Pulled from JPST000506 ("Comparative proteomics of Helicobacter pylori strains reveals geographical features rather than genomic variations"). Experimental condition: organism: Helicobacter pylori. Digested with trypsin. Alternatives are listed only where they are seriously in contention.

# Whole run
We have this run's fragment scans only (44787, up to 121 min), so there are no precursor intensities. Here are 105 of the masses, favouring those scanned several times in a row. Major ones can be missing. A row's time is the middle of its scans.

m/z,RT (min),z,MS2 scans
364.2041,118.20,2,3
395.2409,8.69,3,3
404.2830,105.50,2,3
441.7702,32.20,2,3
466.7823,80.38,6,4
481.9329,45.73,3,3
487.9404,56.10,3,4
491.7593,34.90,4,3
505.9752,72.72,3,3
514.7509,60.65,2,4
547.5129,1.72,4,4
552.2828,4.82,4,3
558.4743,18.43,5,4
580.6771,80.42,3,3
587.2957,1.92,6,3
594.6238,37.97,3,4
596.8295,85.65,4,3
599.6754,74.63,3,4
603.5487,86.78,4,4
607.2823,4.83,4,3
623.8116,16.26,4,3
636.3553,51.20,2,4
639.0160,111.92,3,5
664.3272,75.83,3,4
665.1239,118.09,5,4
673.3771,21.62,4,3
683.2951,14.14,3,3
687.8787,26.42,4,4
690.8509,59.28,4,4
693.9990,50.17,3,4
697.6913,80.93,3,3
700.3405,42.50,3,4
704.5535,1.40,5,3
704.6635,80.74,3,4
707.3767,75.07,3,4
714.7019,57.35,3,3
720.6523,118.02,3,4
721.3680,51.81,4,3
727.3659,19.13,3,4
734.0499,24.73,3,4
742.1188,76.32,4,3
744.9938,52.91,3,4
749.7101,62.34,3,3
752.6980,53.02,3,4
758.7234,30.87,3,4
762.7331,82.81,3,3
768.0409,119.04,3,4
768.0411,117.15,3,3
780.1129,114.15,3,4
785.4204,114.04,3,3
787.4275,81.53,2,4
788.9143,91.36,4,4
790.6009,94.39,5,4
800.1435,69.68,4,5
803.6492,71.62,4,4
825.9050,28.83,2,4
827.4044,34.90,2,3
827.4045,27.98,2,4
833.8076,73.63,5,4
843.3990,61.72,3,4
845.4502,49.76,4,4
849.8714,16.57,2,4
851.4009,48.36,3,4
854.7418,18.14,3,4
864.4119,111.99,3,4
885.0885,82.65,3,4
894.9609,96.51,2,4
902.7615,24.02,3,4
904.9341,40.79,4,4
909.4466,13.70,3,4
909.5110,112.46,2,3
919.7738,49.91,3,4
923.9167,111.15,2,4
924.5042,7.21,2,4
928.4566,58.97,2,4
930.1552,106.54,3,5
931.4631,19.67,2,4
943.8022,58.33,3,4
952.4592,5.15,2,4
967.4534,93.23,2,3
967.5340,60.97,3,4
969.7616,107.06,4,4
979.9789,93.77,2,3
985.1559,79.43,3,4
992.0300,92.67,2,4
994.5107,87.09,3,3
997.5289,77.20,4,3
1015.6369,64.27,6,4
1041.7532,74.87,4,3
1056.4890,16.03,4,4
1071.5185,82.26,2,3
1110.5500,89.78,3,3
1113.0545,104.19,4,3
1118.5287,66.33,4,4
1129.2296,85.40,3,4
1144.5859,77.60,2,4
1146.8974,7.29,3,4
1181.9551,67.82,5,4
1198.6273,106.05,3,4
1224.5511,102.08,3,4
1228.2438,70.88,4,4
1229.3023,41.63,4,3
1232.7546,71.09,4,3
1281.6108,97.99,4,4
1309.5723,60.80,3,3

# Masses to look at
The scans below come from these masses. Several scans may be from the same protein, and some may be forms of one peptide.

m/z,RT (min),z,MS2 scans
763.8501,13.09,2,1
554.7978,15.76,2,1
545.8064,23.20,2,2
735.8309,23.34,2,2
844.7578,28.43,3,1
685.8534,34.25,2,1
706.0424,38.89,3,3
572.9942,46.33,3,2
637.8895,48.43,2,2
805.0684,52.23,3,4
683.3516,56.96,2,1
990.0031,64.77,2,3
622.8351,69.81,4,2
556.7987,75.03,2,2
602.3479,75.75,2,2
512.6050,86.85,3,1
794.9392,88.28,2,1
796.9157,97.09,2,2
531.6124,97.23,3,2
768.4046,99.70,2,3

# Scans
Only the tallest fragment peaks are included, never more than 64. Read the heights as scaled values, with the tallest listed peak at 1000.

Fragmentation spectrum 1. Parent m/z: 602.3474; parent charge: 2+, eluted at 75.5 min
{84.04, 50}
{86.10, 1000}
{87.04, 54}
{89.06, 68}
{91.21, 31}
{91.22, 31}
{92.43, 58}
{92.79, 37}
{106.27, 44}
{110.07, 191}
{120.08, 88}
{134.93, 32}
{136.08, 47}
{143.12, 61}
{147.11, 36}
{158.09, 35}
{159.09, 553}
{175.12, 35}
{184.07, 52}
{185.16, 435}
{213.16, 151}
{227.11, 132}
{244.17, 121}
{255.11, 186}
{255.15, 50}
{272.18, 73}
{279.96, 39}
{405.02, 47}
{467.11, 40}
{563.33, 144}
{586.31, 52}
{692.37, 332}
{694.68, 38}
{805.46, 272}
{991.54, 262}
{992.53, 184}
Annotation: 175.12: y1 +R | 563.33: y4 +FQI | 692.37: y5 +E | 805.46: y6 +L | 991.54: y7 +W | 213.16: b2 +LV | 158.09: y1-NH3 | 185.16: a2 | 84.04: imm. E-H2O | 86.10: imm. L/I | 120.08: imm. F | 159.09: imm. W | 992.53: y7 iso1
Best match: LVWLEFQIR (almost certain)

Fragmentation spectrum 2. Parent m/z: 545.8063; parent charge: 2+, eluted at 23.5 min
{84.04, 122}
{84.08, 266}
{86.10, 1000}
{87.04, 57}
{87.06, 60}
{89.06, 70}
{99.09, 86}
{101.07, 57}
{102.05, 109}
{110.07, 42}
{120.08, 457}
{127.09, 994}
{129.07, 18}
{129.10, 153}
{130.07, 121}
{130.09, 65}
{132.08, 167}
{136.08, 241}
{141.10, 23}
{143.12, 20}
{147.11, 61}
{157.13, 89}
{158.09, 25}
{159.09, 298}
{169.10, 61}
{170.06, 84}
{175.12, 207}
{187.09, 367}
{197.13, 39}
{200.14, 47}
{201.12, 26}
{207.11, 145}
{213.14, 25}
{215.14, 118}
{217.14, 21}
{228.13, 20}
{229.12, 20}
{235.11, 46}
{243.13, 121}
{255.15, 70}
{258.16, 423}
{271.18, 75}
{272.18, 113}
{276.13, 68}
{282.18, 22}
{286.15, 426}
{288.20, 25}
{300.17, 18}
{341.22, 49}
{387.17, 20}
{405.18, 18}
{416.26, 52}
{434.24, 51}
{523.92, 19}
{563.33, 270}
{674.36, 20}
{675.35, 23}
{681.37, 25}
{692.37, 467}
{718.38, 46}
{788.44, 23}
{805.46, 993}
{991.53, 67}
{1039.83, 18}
Against scan 1, this peptide measures about 113.08 Da lighter. Recurring here: that scan's y1, y4, y5, y6 and y7.
Annotation: 175.12: y1 +R | 288.20: y2 +I | 416.26: y3 +Q | 563.33: y4 +F | 692.37: y5 +E | 805.46: y6 +L | 991.53: y7 +W | 286.15: b2 +VW | 675.35: b5 +LEF | 158.09: y1-NH3 | 271.18: y2-NH3 | 674.36: y5-H2O | 258.16: a2 | 215.14: int LE-CO | 243.13: int LE | 272.18: int WL-CO | 276.13: int FQ | 300.17: int WL | 387.17: int EFQ-H2O | 405.18: int EFQ | 84.04: imm. E-H2O | 86.10: imm. L/I | 101.07: imm. Q | 102.05: imm. E | 120.08: imm. F | 159.09: imm. W
Best match: VWLEFQIR (almost certain)

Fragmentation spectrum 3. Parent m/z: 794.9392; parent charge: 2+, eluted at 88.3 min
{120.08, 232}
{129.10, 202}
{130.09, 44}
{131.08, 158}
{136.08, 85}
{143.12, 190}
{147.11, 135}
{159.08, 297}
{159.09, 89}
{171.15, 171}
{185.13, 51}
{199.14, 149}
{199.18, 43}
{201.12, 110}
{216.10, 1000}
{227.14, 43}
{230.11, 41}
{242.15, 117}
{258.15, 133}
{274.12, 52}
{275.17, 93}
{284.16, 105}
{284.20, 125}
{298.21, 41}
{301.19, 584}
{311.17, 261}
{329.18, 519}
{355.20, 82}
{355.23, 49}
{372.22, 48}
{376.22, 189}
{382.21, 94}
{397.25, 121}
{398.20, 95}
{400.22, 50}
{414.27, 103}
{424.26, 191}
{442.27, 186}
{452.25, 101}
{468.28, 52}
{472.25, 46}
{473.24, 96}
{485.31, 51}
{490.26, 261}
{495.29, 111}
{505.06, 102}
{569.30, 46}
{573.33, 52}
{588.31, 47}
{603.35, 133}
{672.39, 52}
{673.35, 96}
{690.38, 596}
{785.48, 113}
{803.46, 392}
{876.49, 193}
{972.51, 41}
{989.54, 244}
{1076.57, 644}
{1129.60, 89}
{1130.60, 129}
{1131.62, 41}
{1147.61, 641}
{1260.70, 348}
Annotation: 147.11: y1 +K | 275.17: y2 +Q | 376.22: y3 +T | 490.26: y4 +N | 603.35: y5 +L | 690.38: y6 +S | 803.46: y7 +L | 989.54: y8 +W | 1076.57: y9 +S | 1147.61: y10 +A | 1260.70: y11 +L | 159.08: b2 +SA | 216.10: b3 +G | 329.18: b4 +L | 442.27: b5 +L | 129.10: y1-H2O | 130.09: y1-NH3 | 258.15: y2-NH3 | 472.25: y4-H2O | 473.24: y4-NH3 | 673.35: y6-NH3 | 972.51: y8-NH3 | 1129.60: y10-H2O | 311.17: b4-H2O | 424.26: b5-H2O | 131.08: a2 | 301.19: a4 | 414.27: a5 | 185.13: int LA | 201.12: int LS | 230.11: int TQ | 242.15: int AGL | 274.12: int SW | 284.20: int GLL | 298.21: int LLA | 355.23: int AGLL | 159.09: imm. W
Best match: SAGLLASWLSLNTQK (almost certain)

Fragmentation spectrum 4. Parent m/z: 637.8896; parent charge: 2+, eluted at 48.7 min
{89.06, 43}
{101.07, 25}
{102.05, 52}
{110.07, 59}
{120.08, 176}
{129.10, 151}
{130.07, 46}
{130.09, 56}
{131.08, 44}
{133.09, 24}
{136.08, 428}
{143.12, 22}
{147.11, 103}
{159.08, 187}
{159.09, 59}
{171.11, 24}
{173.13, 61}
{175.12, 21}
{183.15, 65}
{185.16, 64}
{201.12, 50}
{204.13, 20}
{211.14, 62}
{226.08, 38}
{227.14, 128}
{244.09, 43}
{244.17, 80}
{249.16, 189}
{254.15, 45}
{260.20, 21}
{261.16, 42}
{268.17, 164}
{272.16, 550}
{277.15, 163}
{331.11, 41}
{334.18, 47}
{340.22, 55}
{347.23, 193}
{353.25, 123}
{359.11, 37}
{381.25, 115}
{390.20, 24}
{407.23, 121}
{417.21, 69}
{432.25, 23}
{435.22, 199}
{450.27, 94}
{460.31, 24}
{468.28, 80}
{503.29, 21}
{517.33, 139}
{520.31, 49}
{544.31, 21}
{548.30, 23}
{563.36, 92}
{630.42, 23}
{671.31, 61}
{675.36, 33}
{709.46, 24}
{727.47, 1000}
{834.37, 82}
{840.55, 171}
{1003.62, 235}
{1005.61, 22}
Annotation: 147.11: y1 +K | 260.20: y2 +L | 347.23: y3 +S | 460.31: y4 +I | 517.33: y5 +G | 630.42: y6 +L | 727.47: y7 +P | 840.55: y8 +I | 1003.62: y9 +Y | 159.08: b2 +TG | 272.16: b3 +I | 435.22: b4 +Y | 548.30: b5 +I | 129.10: y1-H2O | 130.09: y1-NH3 | 709.46: y7-H2O | 254.15: b3-H2O | 417.21: b4-H2O | 131.08: a2 | 244.17: a3 | 407.23: a4 | 520.31: a5 | 143.12: int GI-CO | 171.11: int GI | 173.13: int IS-CO | 183.15: int IP-CO | 201.12: int IS | 211.14: int IP | 249.16: int IY-CO | 268.17: int PLG | 277.15: int IY | 334.18: int GIY | 381.25: int IPLG | 468.28: int PLGIS | 136.08: imm. Y
Best match: TGIYIPLGISLK (almost certain)

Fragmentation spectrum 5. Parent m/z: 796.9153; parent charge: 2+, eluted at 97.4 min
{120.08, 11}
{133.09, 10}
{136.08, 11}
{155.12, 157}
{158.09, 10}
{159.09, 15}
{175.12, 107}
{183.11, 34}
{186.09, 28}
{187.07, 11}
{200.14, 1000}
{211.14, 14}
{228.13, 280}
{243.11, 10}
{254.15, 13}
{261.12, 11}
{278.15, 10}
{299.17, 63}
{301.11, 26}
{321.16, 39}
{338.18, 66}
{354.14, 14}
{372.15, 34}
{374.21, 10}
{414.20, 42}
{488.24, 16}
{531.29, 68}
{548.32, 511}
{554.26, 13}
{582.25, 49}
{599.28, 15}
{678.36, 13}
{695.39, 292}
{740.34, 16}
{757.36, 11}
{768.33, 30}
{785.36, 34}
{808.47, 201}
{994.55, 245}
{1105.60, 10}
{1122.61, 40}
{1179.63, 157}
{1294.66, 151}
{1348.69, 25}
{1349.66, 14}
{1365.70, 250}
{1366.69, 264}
Annotation: 175.12: y1 +R | 338.18: y2 +Y | 548.32: y4 +PI | 695.39: y5 +F | 808.47: y6 +L | 994.55: y7 +W | 1122.61: y8 +Q | 1179.63: y9 +G | 1294.66: y10 +D | 1365.70: y11 +A | 228.13: b2 +(+57.02)-GI | 299.17: b3 +A | 414.20: b4 +D | 599.28: b6 +GQ | 785.36: b7 +W | 158.09: y1-NH3 | 321.16: y2-NH3 | 531.29: y4-NH3 | 678.36: y5-NH3 | 582.25: b6-NH3 | 768.33: b7-NH3 | 200.14: a2 | 757.36: a7 | 186.09: int GQ | 187.07: int AD | 211.14: int PI | 301.11: int DGQ | 372.15: int ADGQ | 374.21: int PIY | 120.08: imm. F | 136.08: imm. Y | 159.09: imm. W | 1366.69: y11 iso1
Best match: (+57.02)-GIADGQWLFPIYR (more likely than not)

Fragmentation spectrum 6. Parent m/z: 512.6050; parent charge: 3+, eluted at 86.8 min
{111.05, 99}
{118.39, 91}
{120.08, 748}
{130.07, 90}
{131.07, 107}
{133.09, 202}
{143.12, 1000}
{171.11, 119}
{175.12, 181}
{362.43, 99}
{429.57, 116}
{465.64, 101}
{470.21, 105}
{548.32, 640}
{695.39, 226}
Annotation: 175.12: y1 +R | 548.32: y4 +PIY | 695.39: y5 +F | 171.11: b2 +GI | 143.12: a2 | 120.08: imm. F
Best match: GIADGQWLFPIYR (highly likely)

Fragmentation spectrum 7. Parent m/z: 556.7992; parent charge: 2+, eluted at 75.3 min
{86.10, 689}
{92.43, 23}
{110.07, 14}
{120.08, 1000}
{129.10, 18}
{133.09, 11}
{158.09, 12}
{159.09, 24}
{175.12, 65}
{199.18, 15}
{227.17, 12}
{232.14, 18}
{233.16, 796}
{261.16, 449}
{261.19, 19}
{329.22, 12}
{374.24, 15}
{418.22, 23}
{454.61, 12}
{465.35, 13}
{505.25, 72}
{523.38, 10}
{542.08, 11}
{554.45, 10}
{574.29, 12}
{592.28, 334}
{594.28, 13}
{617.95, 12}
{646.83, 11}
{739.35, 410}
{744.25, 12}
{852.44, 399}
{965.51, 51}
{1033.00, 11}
Annotation: 175.12: y1 +R | 232.14: y2 +G | 418.22: y3 +W | 505.25: y4 +S | 592.28: y5 +S | 739.35: y6 +F | 852.44: y7 +L | 965.51: y8 +L | 261.16: b2 +FL | 374.24: b3 +L | 158.09: y1-NH3 | 233.16: a2 | 199.18: int LL-CO | 227.17: int LL | 86.10: imm. L/I | 120.08: imm. F | 159.09: imm. W
Best match: FLLFSSWGR (almost certain)

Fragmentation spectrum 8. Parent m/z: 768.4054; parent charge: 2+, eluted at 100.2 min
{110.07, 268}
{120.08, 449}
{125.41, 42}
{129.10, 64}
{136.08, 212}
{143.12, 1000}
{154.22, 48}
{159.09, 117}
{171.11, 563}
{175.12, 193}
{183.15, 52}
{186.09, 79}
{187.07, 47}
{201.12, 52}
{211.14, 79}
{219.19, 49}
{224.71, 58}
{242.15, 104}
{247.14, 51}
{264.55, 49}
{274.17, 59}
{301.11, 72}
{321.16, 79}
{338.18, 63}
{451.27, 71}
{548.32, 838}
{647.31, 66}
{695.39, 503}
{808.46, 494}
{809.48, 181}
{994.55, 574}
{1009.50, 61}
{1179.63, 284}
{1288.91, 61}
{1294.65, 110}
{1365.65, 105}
The same neutral mass as scan 6, in a different charge state, but 13 min later. Shared peaks include that scan's b2, y1, y4 and y5.
Annotation: 175.12: y1 +R | 338.18: y2 +Y | 451.27: y3 +I | 548.32: y4 +P | 695.39: y5 +F | 808.46: y6 +L | 994.55: y7 +W | 1179.63: y9 +GQ | 1294.65: y10 +D | 171.11: b2 +GI | 242.15: b3 +A | 321.16: y2-NH3 | 143.12: a2 | 183.15: int PI-CO | 186.09: int GQ | 187.07: int AD | 211.14: int PI | 301.11: int DGQ | 120.08: imm. F | 136.08: imm. Y | 159.09: imm. W | 809.48: y6 iso1
Best match: GIADGQWLFPIYR (almost certain)

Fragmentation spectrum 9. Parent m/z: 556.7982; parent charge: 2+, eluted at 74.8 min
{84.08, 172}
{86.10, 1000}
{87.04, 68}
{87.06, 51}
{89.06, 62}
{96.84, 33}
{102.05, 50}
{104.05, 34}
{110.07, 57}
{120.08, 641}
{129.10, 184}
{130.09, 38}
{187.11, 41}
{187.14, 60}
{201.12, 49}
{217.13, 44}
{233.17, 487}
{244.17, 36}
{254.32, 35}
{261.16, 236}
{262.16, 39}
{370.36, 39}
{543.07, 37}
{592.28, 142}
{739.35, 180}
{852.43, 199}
The same precursor as scan 7. The peaks in common include that scan's b2, y5, y6 and y7.
Annotation: 592.28: y5 | 739.35: y6 +F | 852.43: y7 +L | 261.16: b2 +FL | 233.17: a2 | 86.10: imm. L/I | 120.08: imm. F | 262.16: b2 iso1
Best match: FLLFSSWGR (highly likely)

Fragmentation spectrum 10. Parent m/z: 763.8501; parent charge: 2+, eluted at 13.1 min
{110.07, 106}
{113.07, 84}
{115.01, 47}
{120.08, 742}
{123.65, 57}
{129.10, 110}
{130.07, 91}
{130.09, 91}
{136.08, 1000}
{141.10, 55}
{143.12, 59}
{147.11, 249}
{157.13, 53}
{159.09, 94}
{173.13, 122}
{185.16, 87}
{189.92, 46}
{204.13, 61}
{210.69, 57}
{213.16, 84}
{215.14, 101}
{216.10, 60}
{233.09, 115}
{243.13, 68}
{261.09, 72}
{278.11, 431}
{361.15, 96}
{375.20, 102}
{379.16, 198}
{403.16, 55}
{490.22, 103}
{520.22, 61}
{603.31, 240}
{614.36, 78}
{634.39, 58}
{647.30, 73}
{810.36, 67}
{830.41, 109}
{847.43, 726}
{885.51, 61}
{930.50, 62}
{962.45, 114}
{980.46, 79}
Annotation: 147.11: y1 +K | 204.13: y2 +G | 490.22: y4 +D(+57.02)N | 603.31: y5 +L | 847.43: y7 +PF | 962.45: y8 +D | 278.11: b2 +YN | 379.16: b3 +T | 129.10: y1-H2O | 130.09: y1-NH3 | 830.41: y7-NH3 | 261.09: b2-NH3 | 361.15: b3-H2O | 216.10: int NT | 403.16: int TWD | 120.08: imm. F | 136.08: imm. Y | 159.09: imm. W
Best match: YNTWDPFLD(+57.02)NGK (about even)

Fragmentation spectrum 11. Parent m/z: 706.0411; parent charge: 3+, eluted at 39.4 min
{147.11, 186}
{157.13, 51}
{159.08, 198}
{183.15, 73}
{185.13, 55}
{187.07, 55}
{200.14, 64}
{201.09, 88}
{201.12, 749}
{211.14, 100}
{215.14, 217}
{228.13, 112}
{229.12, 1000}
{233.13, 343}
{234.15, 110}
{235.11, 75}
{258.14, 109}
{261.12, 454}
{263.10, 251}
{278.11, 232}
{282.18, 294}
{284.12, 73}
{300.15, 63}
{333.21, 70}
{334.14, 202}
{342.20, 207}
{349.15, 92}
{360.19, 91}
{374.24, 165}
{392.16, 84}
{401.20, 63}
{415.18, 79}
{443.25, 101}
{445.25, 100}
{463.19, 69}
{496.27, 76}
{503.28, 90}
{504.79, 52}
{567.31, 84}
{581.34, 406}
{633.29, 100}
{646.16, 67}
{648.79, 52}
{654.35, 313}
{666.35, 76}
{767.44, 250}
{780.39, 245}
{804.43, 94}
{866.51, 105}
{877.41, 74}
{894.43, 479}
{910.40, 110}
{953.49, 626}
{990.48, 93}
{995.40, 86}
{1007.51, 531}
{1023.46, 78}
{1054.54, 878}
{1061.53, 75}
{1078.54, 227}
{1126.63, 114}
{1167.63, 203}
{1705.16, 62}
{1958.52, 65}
Annotation: 147.11: y1 +K | 234.15: y2 +S | 581.34: y5 +PHL | 866.51: y8 +SVV | 1126.63: y10 +PY | 187.07: b2 +DA | 284.12: b3 +P | 159.08: a2
Best match: DAPYVPLAYPYSVVPHLSK (highly likely)

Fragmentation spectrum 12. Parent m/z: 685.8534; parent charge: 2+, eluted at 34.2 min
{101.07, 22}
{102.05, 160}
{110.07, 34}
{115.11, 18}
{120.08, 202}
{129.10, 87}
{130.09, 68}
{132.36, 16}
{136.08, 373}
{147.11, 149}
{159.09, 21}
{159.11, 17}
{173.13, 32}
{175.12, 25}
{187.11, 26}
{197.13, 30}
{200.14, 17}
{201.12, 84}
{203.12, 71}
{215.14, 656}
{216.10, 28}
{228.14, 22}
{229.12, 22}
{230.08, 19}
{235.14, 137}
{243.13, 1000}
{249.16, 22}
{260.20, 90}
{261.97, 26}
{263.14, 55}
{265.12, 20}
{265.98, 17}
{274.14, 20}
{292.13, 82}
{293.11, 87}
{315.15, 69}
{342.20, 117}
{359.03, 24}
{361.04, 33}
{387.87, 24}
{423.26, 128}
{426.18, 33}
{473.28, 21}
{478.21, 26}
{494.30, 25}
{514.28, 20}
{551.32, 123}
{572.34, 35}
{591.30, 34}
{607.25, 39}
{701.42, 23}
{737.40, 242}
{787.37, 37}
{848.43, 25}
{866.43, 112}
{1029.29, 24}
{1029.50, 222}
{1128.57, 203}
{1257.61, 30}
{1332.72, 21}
Annotation: 147.11: y1 +K | 260.20: y2 +L | 423.26: y3 +Y | 494.30: y4 +A | 551.32: y5 +G | 737.40: y6 +W | 866.43: y7 +E | 1029.50: y8 +Y | 1128.57: y9 +V | 1257.61: y10 +E | 243.13: b2 +IE | 342.20: b3 +V | 129.10: y1-H2O | 130.09: y1-NH3 | 848.43: y7-H2O | 215.14: a2 | 201.12: int EV-CO | 229.12: int EV | 235.14: int VY-CO | 263.14: int VY | 265.12: int YE-CO | 292.13: int GAY | 293.11: int YE | 315.15: int WGA | 478.21: int WGAY | 102.05: imm. E | 136.08: imm. Y | 159.09: imm. W
Best match: IEVYEWGAYLK (almost certain)

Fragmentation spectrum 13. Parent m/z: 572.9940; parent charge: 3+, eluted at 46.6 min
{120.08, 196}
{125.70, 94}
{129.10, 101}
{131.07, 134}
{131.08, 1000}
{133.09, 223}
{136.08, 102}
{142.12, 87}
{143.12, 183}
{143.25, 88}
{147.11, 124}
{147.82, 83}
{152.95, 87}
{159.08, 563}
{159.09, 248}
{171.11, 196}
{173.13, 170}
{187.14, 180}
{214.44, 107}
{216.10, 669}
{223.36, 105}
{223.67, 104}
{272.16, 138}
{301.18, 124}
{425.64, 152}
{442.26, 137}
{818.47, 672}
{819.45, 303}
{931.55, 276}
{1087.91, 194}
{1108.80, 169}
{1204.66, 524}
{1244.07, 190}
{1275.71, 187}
Relative to scan 3, this peptide measures about 128.10 Da heavier. Recurring here: that scan's b2, b3 and y1. Moved by the same mass: scan 3's y6 to 818.47 (y7 here), y7 to 931.55 (y8 here), y9 to 1204.66 (y10 here), y10 to 1275.71 (y11 here).
Annotation: 147.11: y1 +K | 818.47: y7 | 931.55: y8 +L | 1204.66: y10 +SW | 1275.71: y11 +A | 159.08: b2 +SA | 216.10: b3 +G | 129.10: y1-H2O | 131.08: a2 | 143.12: int GL-CO | 171.11: int GL | 272.16: int LAS | 159.09: imm. W
Best match: SAGLLASWLSLNTQKK (highly likely)

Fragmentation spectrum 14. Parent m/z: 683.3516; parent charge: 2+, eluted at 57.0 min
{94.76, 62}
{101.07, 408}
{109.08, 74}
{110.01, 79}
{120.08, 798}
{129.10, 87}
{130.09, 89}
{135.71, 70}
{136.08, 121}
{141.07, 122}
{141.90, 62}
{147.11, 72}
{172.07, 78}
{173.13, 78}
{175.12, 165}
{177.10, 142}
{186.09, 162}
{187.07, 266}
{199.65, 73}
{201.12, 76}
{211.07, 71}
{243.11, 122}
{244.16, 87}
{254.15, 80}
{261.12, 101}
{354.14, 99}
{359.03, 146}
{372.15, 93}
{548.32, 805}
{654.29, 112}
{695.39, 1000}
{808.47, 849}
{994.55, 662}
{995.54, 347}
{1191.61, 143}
Against scan 6, the neutral mass is about 170.10 Da lighter. The peaks in common include that scan's y1, y4 and y5.
Annotation: 175.12: y1 +R | 548.32: y4 +PIY | 695.39: y5 +F | 808.47: y6 +L | 994.55: y7 +W | 187.07: b2 +AD | 372.15: b4 +GQ | 354.14: b4-H2O | 654.29: b6-NH3 | 186.09: int GQ | 101.07: imm. Q | 120.08: imm. F | 136.08: imm. Y | 995.54: y7 iso1
Best match: ADGQWLFPIYR (almost certain)

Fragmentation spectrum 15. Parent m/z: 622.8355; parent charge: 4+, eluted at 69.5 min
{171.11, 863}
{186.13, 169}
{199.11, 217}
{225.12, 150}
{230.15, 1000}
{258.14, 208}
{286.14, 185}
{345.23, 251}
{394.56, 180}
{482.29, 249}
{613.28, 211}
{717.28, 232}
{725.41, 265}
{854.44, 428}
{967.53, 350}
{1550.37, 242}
Annotation: 345.23: y3 +LGR | 482.29: y4 +H | 725.41: y7 +GSV | 854.44: y8 +E | 967.53: y9 +L | 171.11: b2 +GI | 186.13: int GK | 199.11: int PT
Best match: GIYPTETFVNLTGKLEGSVHLGR (highly likely)

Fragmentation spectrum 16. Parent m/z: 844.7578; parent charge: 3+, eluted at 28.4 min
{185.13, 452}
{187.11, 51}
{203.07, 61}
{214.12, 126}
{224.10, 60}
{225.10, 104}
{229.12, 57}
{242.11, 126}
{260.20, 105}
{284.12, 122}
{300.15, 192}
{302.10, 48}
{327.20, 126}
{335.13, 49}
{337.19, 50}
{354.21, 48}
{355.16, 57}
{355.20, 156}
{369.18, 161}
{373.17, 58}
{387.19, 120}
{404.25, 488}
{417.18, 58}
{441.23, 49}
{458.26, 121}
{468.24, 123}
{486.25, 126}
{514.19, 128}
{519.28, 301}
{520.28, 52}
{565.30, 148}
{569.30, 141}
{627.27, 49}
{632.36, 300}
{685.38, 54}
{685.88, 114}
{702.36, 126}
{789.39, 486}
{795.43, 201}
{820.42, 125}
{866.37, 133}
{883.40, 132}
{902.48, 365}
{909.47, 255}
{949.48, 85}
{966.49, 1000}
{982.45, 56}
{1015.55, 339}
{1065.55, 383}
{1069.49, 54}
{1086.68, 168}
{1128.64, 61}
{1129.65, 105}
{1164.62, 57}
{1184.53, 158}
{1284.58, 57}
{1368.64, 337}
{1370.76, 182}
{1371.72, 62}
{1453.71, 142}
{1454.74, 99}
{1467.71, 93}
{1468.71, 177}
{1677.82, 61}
Annotation: 260.20: y2 +LK | 404.25: y4 +GS | 519.28: y5 +D | 632.36: y6 +L | 795.43: y7 +Y | 909.47: y8 +N | 966.49: y9 +G | 1065.55: y10 +V | 1164.62: y11 +V | 1453.71: y14 +SSD | 1677.82: y16 +SH | 185.13: b2 +AL | 300.15: b3 +D | 387.19: b4 +S | 486.25: b5 +V | 1368.64: b13 | 1467.71: b14 +V | 369.18: b4-H2O | 468.24: b5-H2O | 458.26: a5 | 187.11: int SV | 203.07: int DS | 225.10: int SH | 229.12: int LD | 335.13: int GNY | 373.17: int LDGS | 520.28: y5 iso1
Best match: ALDSVQQLSHSSDVVGNYLDGSLK (almost certain)

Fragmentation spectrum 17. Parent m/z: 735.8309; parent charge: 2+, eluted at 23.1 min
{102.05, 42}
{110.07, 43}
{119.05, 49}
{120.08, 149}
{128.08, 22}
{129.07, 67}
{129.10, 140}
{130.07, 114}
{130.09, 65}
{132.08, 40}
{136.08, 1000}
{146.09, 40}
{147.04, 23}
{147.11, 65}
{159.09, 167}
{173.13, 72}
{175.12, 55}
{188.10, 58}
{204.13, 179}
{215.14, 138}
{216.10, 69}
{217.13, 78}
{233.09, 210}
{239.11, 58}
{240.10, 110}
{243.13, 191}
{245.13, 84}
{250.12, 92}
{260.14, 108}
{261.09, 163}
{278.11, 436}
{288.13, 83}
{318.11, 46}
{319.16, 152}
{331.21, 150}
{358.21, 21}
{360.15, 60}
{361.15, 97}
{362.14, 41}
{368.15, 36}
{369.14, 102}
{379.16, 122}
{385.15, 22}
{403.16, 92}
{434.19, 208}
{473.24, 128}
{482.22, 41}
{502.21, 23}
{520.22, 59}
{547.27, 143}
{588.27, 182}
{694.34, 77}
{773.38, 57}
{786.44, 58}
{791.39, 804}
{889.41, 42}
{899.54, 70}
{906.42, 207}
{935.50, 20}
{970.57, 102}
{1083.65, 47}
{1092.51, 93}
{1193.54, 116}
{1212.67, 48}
Annotation: 147.11: y1 +K | 204.13: y2 +G | 319.16: y3 +N(+0.98) | 434.19: y4 +D | 547.27: y5 +L | 694.34: y6 +F | 791.39: y7 +P | 906.42: y8 +D | 1092.51: y9 +W | 1193.54: y10 +T | 278.11: b2 +YN | 379.16: b3 +T | 129.10: y1-H2O | 130.09: y1-NH3 | 773.38: y7-H2O | 588.27: y10-H2O^2 | 261.09: b2-NH3 | 361.15: b3-H2O | 362.14: b3-NH3 | 250.12: a2 | 188.10: int NT-CO | 216.10: int NT | 217.13: int PF-CO | 245.13: int PF | 260.14: int TW-CO | 288.13: int TW | 358.21: int PFL | 360.15: int DPF | 385.15: int TWD-H2O | 403.16: int TWD | 473.24: int DPFL | 120.08: imm. F | 136.08: imm. Y | 159.09: imm. W
Best match: YNTWDPFLDN(+0.98)GK (almost certain)

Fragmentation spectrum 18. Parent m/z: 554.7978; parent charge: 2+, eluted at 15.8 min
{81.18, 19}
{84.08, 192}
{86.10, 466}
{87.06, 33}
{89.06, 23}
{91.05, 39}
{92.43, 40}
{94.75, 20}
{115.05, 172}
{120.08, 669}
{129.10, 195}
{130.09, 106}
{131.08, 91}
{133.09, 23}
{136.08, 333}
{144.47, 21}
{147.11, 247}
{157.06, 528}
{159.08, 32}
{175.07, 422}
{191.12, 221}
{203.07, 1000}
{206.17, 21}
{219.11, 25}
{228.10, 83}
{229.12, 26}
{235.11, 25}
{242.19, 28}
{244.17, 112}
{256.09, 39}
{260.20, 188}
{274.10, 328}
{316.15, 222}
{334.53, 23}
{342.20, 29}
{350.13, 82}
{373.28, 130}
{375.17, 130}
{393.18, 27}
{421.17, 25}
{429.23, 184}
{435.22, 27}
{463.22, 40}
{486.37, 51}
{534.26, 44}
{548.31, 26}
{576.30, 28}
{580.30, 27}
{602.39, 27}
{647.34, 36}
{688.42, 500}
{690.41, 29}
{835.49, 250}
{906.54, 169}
Annotation: 147.11: y1 +K | 260.20: y2 +I | 373.28: y3 +L | 486.37: y4 +L | 688.42: y6 +SD | 835.49: y7 +F | 906.54: y8 +A | 203.07: b2 +SD | 274.10: b3 +A | 421.17: b4 +F | 129.10: y1-H2O | 130.09: y1-NH3 | 242.19: y2-H2O | 256.09: b3-H2O | 175.07: a2 | 393.18: a4 | 191.12: int AF-CO | 219.11: int AF | 229.12: int DL | 235.11: int FS | 316.15: int SDL | 342.20: int DLL | 350.13: int FSD | 429.23: int SDLL | 463.22: int FSDL | 84.08: imm. K-NH3 | 86.10: imm. L/I | 120.08: imm. F
Best match: SDAFSDLLIK (about even); alternatively SDAFSDLLLK (about even)

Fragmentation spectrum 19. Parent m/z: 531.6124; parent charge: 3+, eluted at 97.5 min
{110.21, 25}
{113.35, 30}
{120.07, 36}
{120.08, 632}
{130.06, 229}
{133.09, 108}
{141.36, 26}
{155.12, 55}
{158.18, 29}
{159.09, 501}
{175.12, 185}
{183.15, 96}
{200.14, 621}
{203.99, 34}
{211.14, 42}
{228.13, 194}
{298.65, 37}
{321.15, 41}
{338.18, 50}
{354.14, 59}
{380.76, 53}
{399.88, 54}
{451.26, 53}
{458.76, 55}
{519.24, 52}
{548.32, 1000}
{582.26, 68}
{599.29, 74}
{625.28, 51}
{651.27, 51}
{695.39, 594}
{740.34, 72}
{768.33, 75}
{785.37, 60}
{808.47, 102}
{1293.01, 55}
Against scan 8, this peptide measures about 57.02 Da heavier. Recurring here: that scan's y1, y2, y3, y4, y5 and y6. Moved by the same mass: scan 8's b2 to 228.13.
Annotation: 175.12: y1 +R | 338.18: y2 +Y | 451.26: y3 +I | 548.32: y4 +P | 695.39: y5 +F | 808.47: y6 +L | 228.13: b2 +(+57.02)-GI | 599.29: b6 | 785.37: b7 +W | 321.15: y2-NH3 | 582.26: b6-NH3 | 768.33: b7-NH3 | 200.14: a2 | 183.15: int PI-CO | 211.14: int PI | 120.08: imm. F | 159.09: imm. W
Best match: (+57.02)-GIADGQWLFPIYR (more likely than not)

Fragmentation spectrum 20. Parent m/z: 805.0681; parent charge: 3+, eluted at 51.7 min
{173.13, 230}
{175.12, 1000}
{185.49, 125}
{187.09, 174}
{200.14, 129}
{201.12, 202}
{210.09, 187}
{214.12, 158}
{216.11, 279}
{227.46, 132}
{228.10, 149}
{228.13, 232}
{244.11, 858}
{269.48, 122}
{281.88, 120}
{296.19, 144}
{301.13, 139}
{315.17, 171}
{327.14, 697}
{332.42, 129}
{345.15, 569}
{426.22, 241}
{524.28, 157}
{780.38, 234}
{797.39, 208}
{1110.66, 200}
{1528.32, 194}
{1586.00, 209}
Annotation: 175.12: y1 +R | 797.39: y6 | 244.11: b2 +GW | 345.15: b3 +T | 780.38: y6-NH3 | 327.14: b3-H2O | 426.22: b4-H2O | 216.11: a2 | 173.13: int TV-CO | 200.14: int NL-CO | 201.12: int TV | 214.12: int VN | 228.13: int NL | 315.17: int TVN
Best match: GWTVNLGGVLGGQVYDSTRYDR (about even)

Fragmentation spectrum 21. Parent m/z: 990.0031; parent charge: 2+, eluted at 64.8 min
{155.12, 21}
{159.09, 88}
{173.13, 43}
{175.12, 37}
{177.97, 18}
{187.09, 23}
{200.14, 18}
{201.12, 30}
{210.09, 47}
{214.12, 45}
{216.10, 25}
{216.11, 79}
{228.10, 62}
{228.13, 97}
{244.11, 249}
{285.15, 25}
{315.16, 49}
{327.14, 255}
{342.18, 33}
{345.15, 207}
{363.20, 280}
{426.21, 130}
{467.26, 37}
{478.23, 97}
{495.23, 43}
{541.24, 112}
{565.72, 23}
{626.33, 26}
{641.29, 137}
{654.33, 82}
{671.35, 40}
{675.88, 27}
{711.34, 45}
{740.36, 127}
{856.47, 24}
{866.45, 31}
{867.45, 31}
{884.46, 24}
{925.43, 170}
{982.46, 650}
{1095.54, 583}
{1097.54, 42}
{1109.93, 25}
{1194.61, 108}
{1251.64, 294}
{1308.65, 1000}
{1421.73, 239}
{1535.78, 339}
Annotation: 175.12: y1 +R | 363.20: y3 +ST | 478.23: y4 +D | 641.29: y5 +Y | 740.36: y6 +V | 925.43: y8 +GQ | 982.46: y9 +G | 1095.54: y10 +L | 1194.61: y11 +V | 1251.64: y12 +G | 626.33: y12^2 | 1308.65: y13 +G | 1421.73: y14 +L | 1535.78: y15 +N | 244.11: b2 +GW | 345.15: b3 +T | 671.35: b6 +VNL | 884.46: b9 +GGV | 327.14: b3-H2O | 426.21: b4-H2O | 541.24: b5-NH3 | 654.33: b6-NH3 | 711.34: b7-NH3 | 866.45: b9-H2O | 216.11: a2 | 856.47: a9 | 173.13: int TV-CO | 200.14: int NL-CO | 201.12: int TV | 214.12: int VN | 228.13: int NL | 285.15: int NLG | 315.16: int TVN | 342.18: int NLGG | 159.09: imm. W | 867.45: b9-H2O iso1
Best match: GWTVNLGGVLGGQVYDSTR (almost certain)

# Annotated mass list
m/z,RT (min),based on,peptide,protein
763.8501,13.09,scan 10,YNTWDPFLD(+57.02)NGK (only a guess),"Outer membrane beta-barrel protein HofC (A0A438TN65), if the peptide is right"
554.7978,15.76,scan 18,SDAFSDLLIK (I or L uncertain),Peptide ABC transporter substrate-binding protein (A0A1A9H982)
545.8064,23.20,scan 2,VWLEFQIR,Outer membrane beta-barrel protein HofC (A0A438TN65)
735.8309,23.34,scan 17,YNTWDPFLDN(+0.98)GK,Outer membrane beta-barrel protein HofC (A0A438TN65)
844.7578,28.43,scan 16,ALDSVQQLSHSSDVVGNYLDGSLK,Dentin sialophosphopreproprotein (A0A2T6VMQ7)
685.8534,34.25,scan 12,IEVYEWGAYLK,Peptide ABC transporter substrate-binding protein (A0A1A9H982)
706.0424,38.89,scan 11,DAPYVPLAYPYSVVPHLSK,Peptide ABC transporter substrate-binding protein (A0A1A9H982)
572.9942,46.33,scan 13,SAGLLASWLSLNTQKK,Peptide ABC transporter substrate-binding protein (A0A1A9H982)
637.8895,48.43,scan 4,TGIYIPLGISLK,Dentin sialophosphopreproprotein (A0A2T6VMQ7)
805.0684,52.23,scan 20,GWTVNLGGVLGGQVYDSTRYDR (uncertain),"Outer membrane beta-barrel protein HofC (A0A438TN65), if the peptide is right"
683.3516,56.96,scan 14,ADGQWLFPIYR,Outer membrane beta-barrel protein HofC (A0A438TN65)
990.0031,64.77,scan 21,GWTVNLGGVLGGQVYDSTR,Outer membrane beta-barrel protein HofC (A0A438TN65)
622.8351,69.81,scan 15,GIYPTETFVNLTGKLEGSVHLGR,Outer membrane beta-barrel protein HofC (A0A438TN65)
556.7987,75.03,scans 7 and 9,FLLFSSWGR,Outer membrane beta-barrel protein HofC (A0A438TN65)
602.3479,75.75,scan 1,LVWLEFQIR,Outer membrane beta-barrel protein HofC (A0A438TN65)
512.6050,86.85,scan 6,GIADGQWLFPIYR,Outer membrane beta-barrel protein HofC (A0A438TN65)
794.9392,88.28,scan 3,SAGLLASWLSLNTQK,Peptide ABC transporter substrate-binding protein (A0A1A9H982)
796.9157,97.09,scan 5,(+57.02)-GIADGQWLFPIYR (uncertain),"Outer membrane beta-barrel protein HofC (A0A438TN65), if the peptide is right"
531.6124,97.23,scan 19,(+57.02)-GIADGQWLFPIYR (uncertain),"Outer membrane beta-barrel protein HofC (A0A438TN65), if the peptide is right"
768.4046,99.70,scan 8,GIADGQWLFPIYR,Outer membrane beta-barrel protein HofC (A0A438TN65)

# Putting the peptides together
- Scans 1, 2, 6, 7, 8, 9, 14, 15, 17 and 21: 8 peptides of Outer membrane beta-barrel protein HofC (EC574_07940, A0A438TN65). These scans cover residues 56-97, 225-246, 325-336 and 462-470 of its 528 residues. Scans 5, 10, 19 and 20 may belong here too.
- Scans 3, 11, 12, 13 and 18: 5 peptides of Peptide ABC transporter substrate-binding protein (AA973_01470, A0A1A9H982). These scans cover residues 304-319, 420-430, 477-486 and 510-528 of its 549 residues.
- Scans 4 and 16: 2 peptides of Dentin sialophosphopreproprotein (C2R72_03360, A0A2T6VMQ7). These scans cover residues 120-131 and 387-410 of its 600 residues.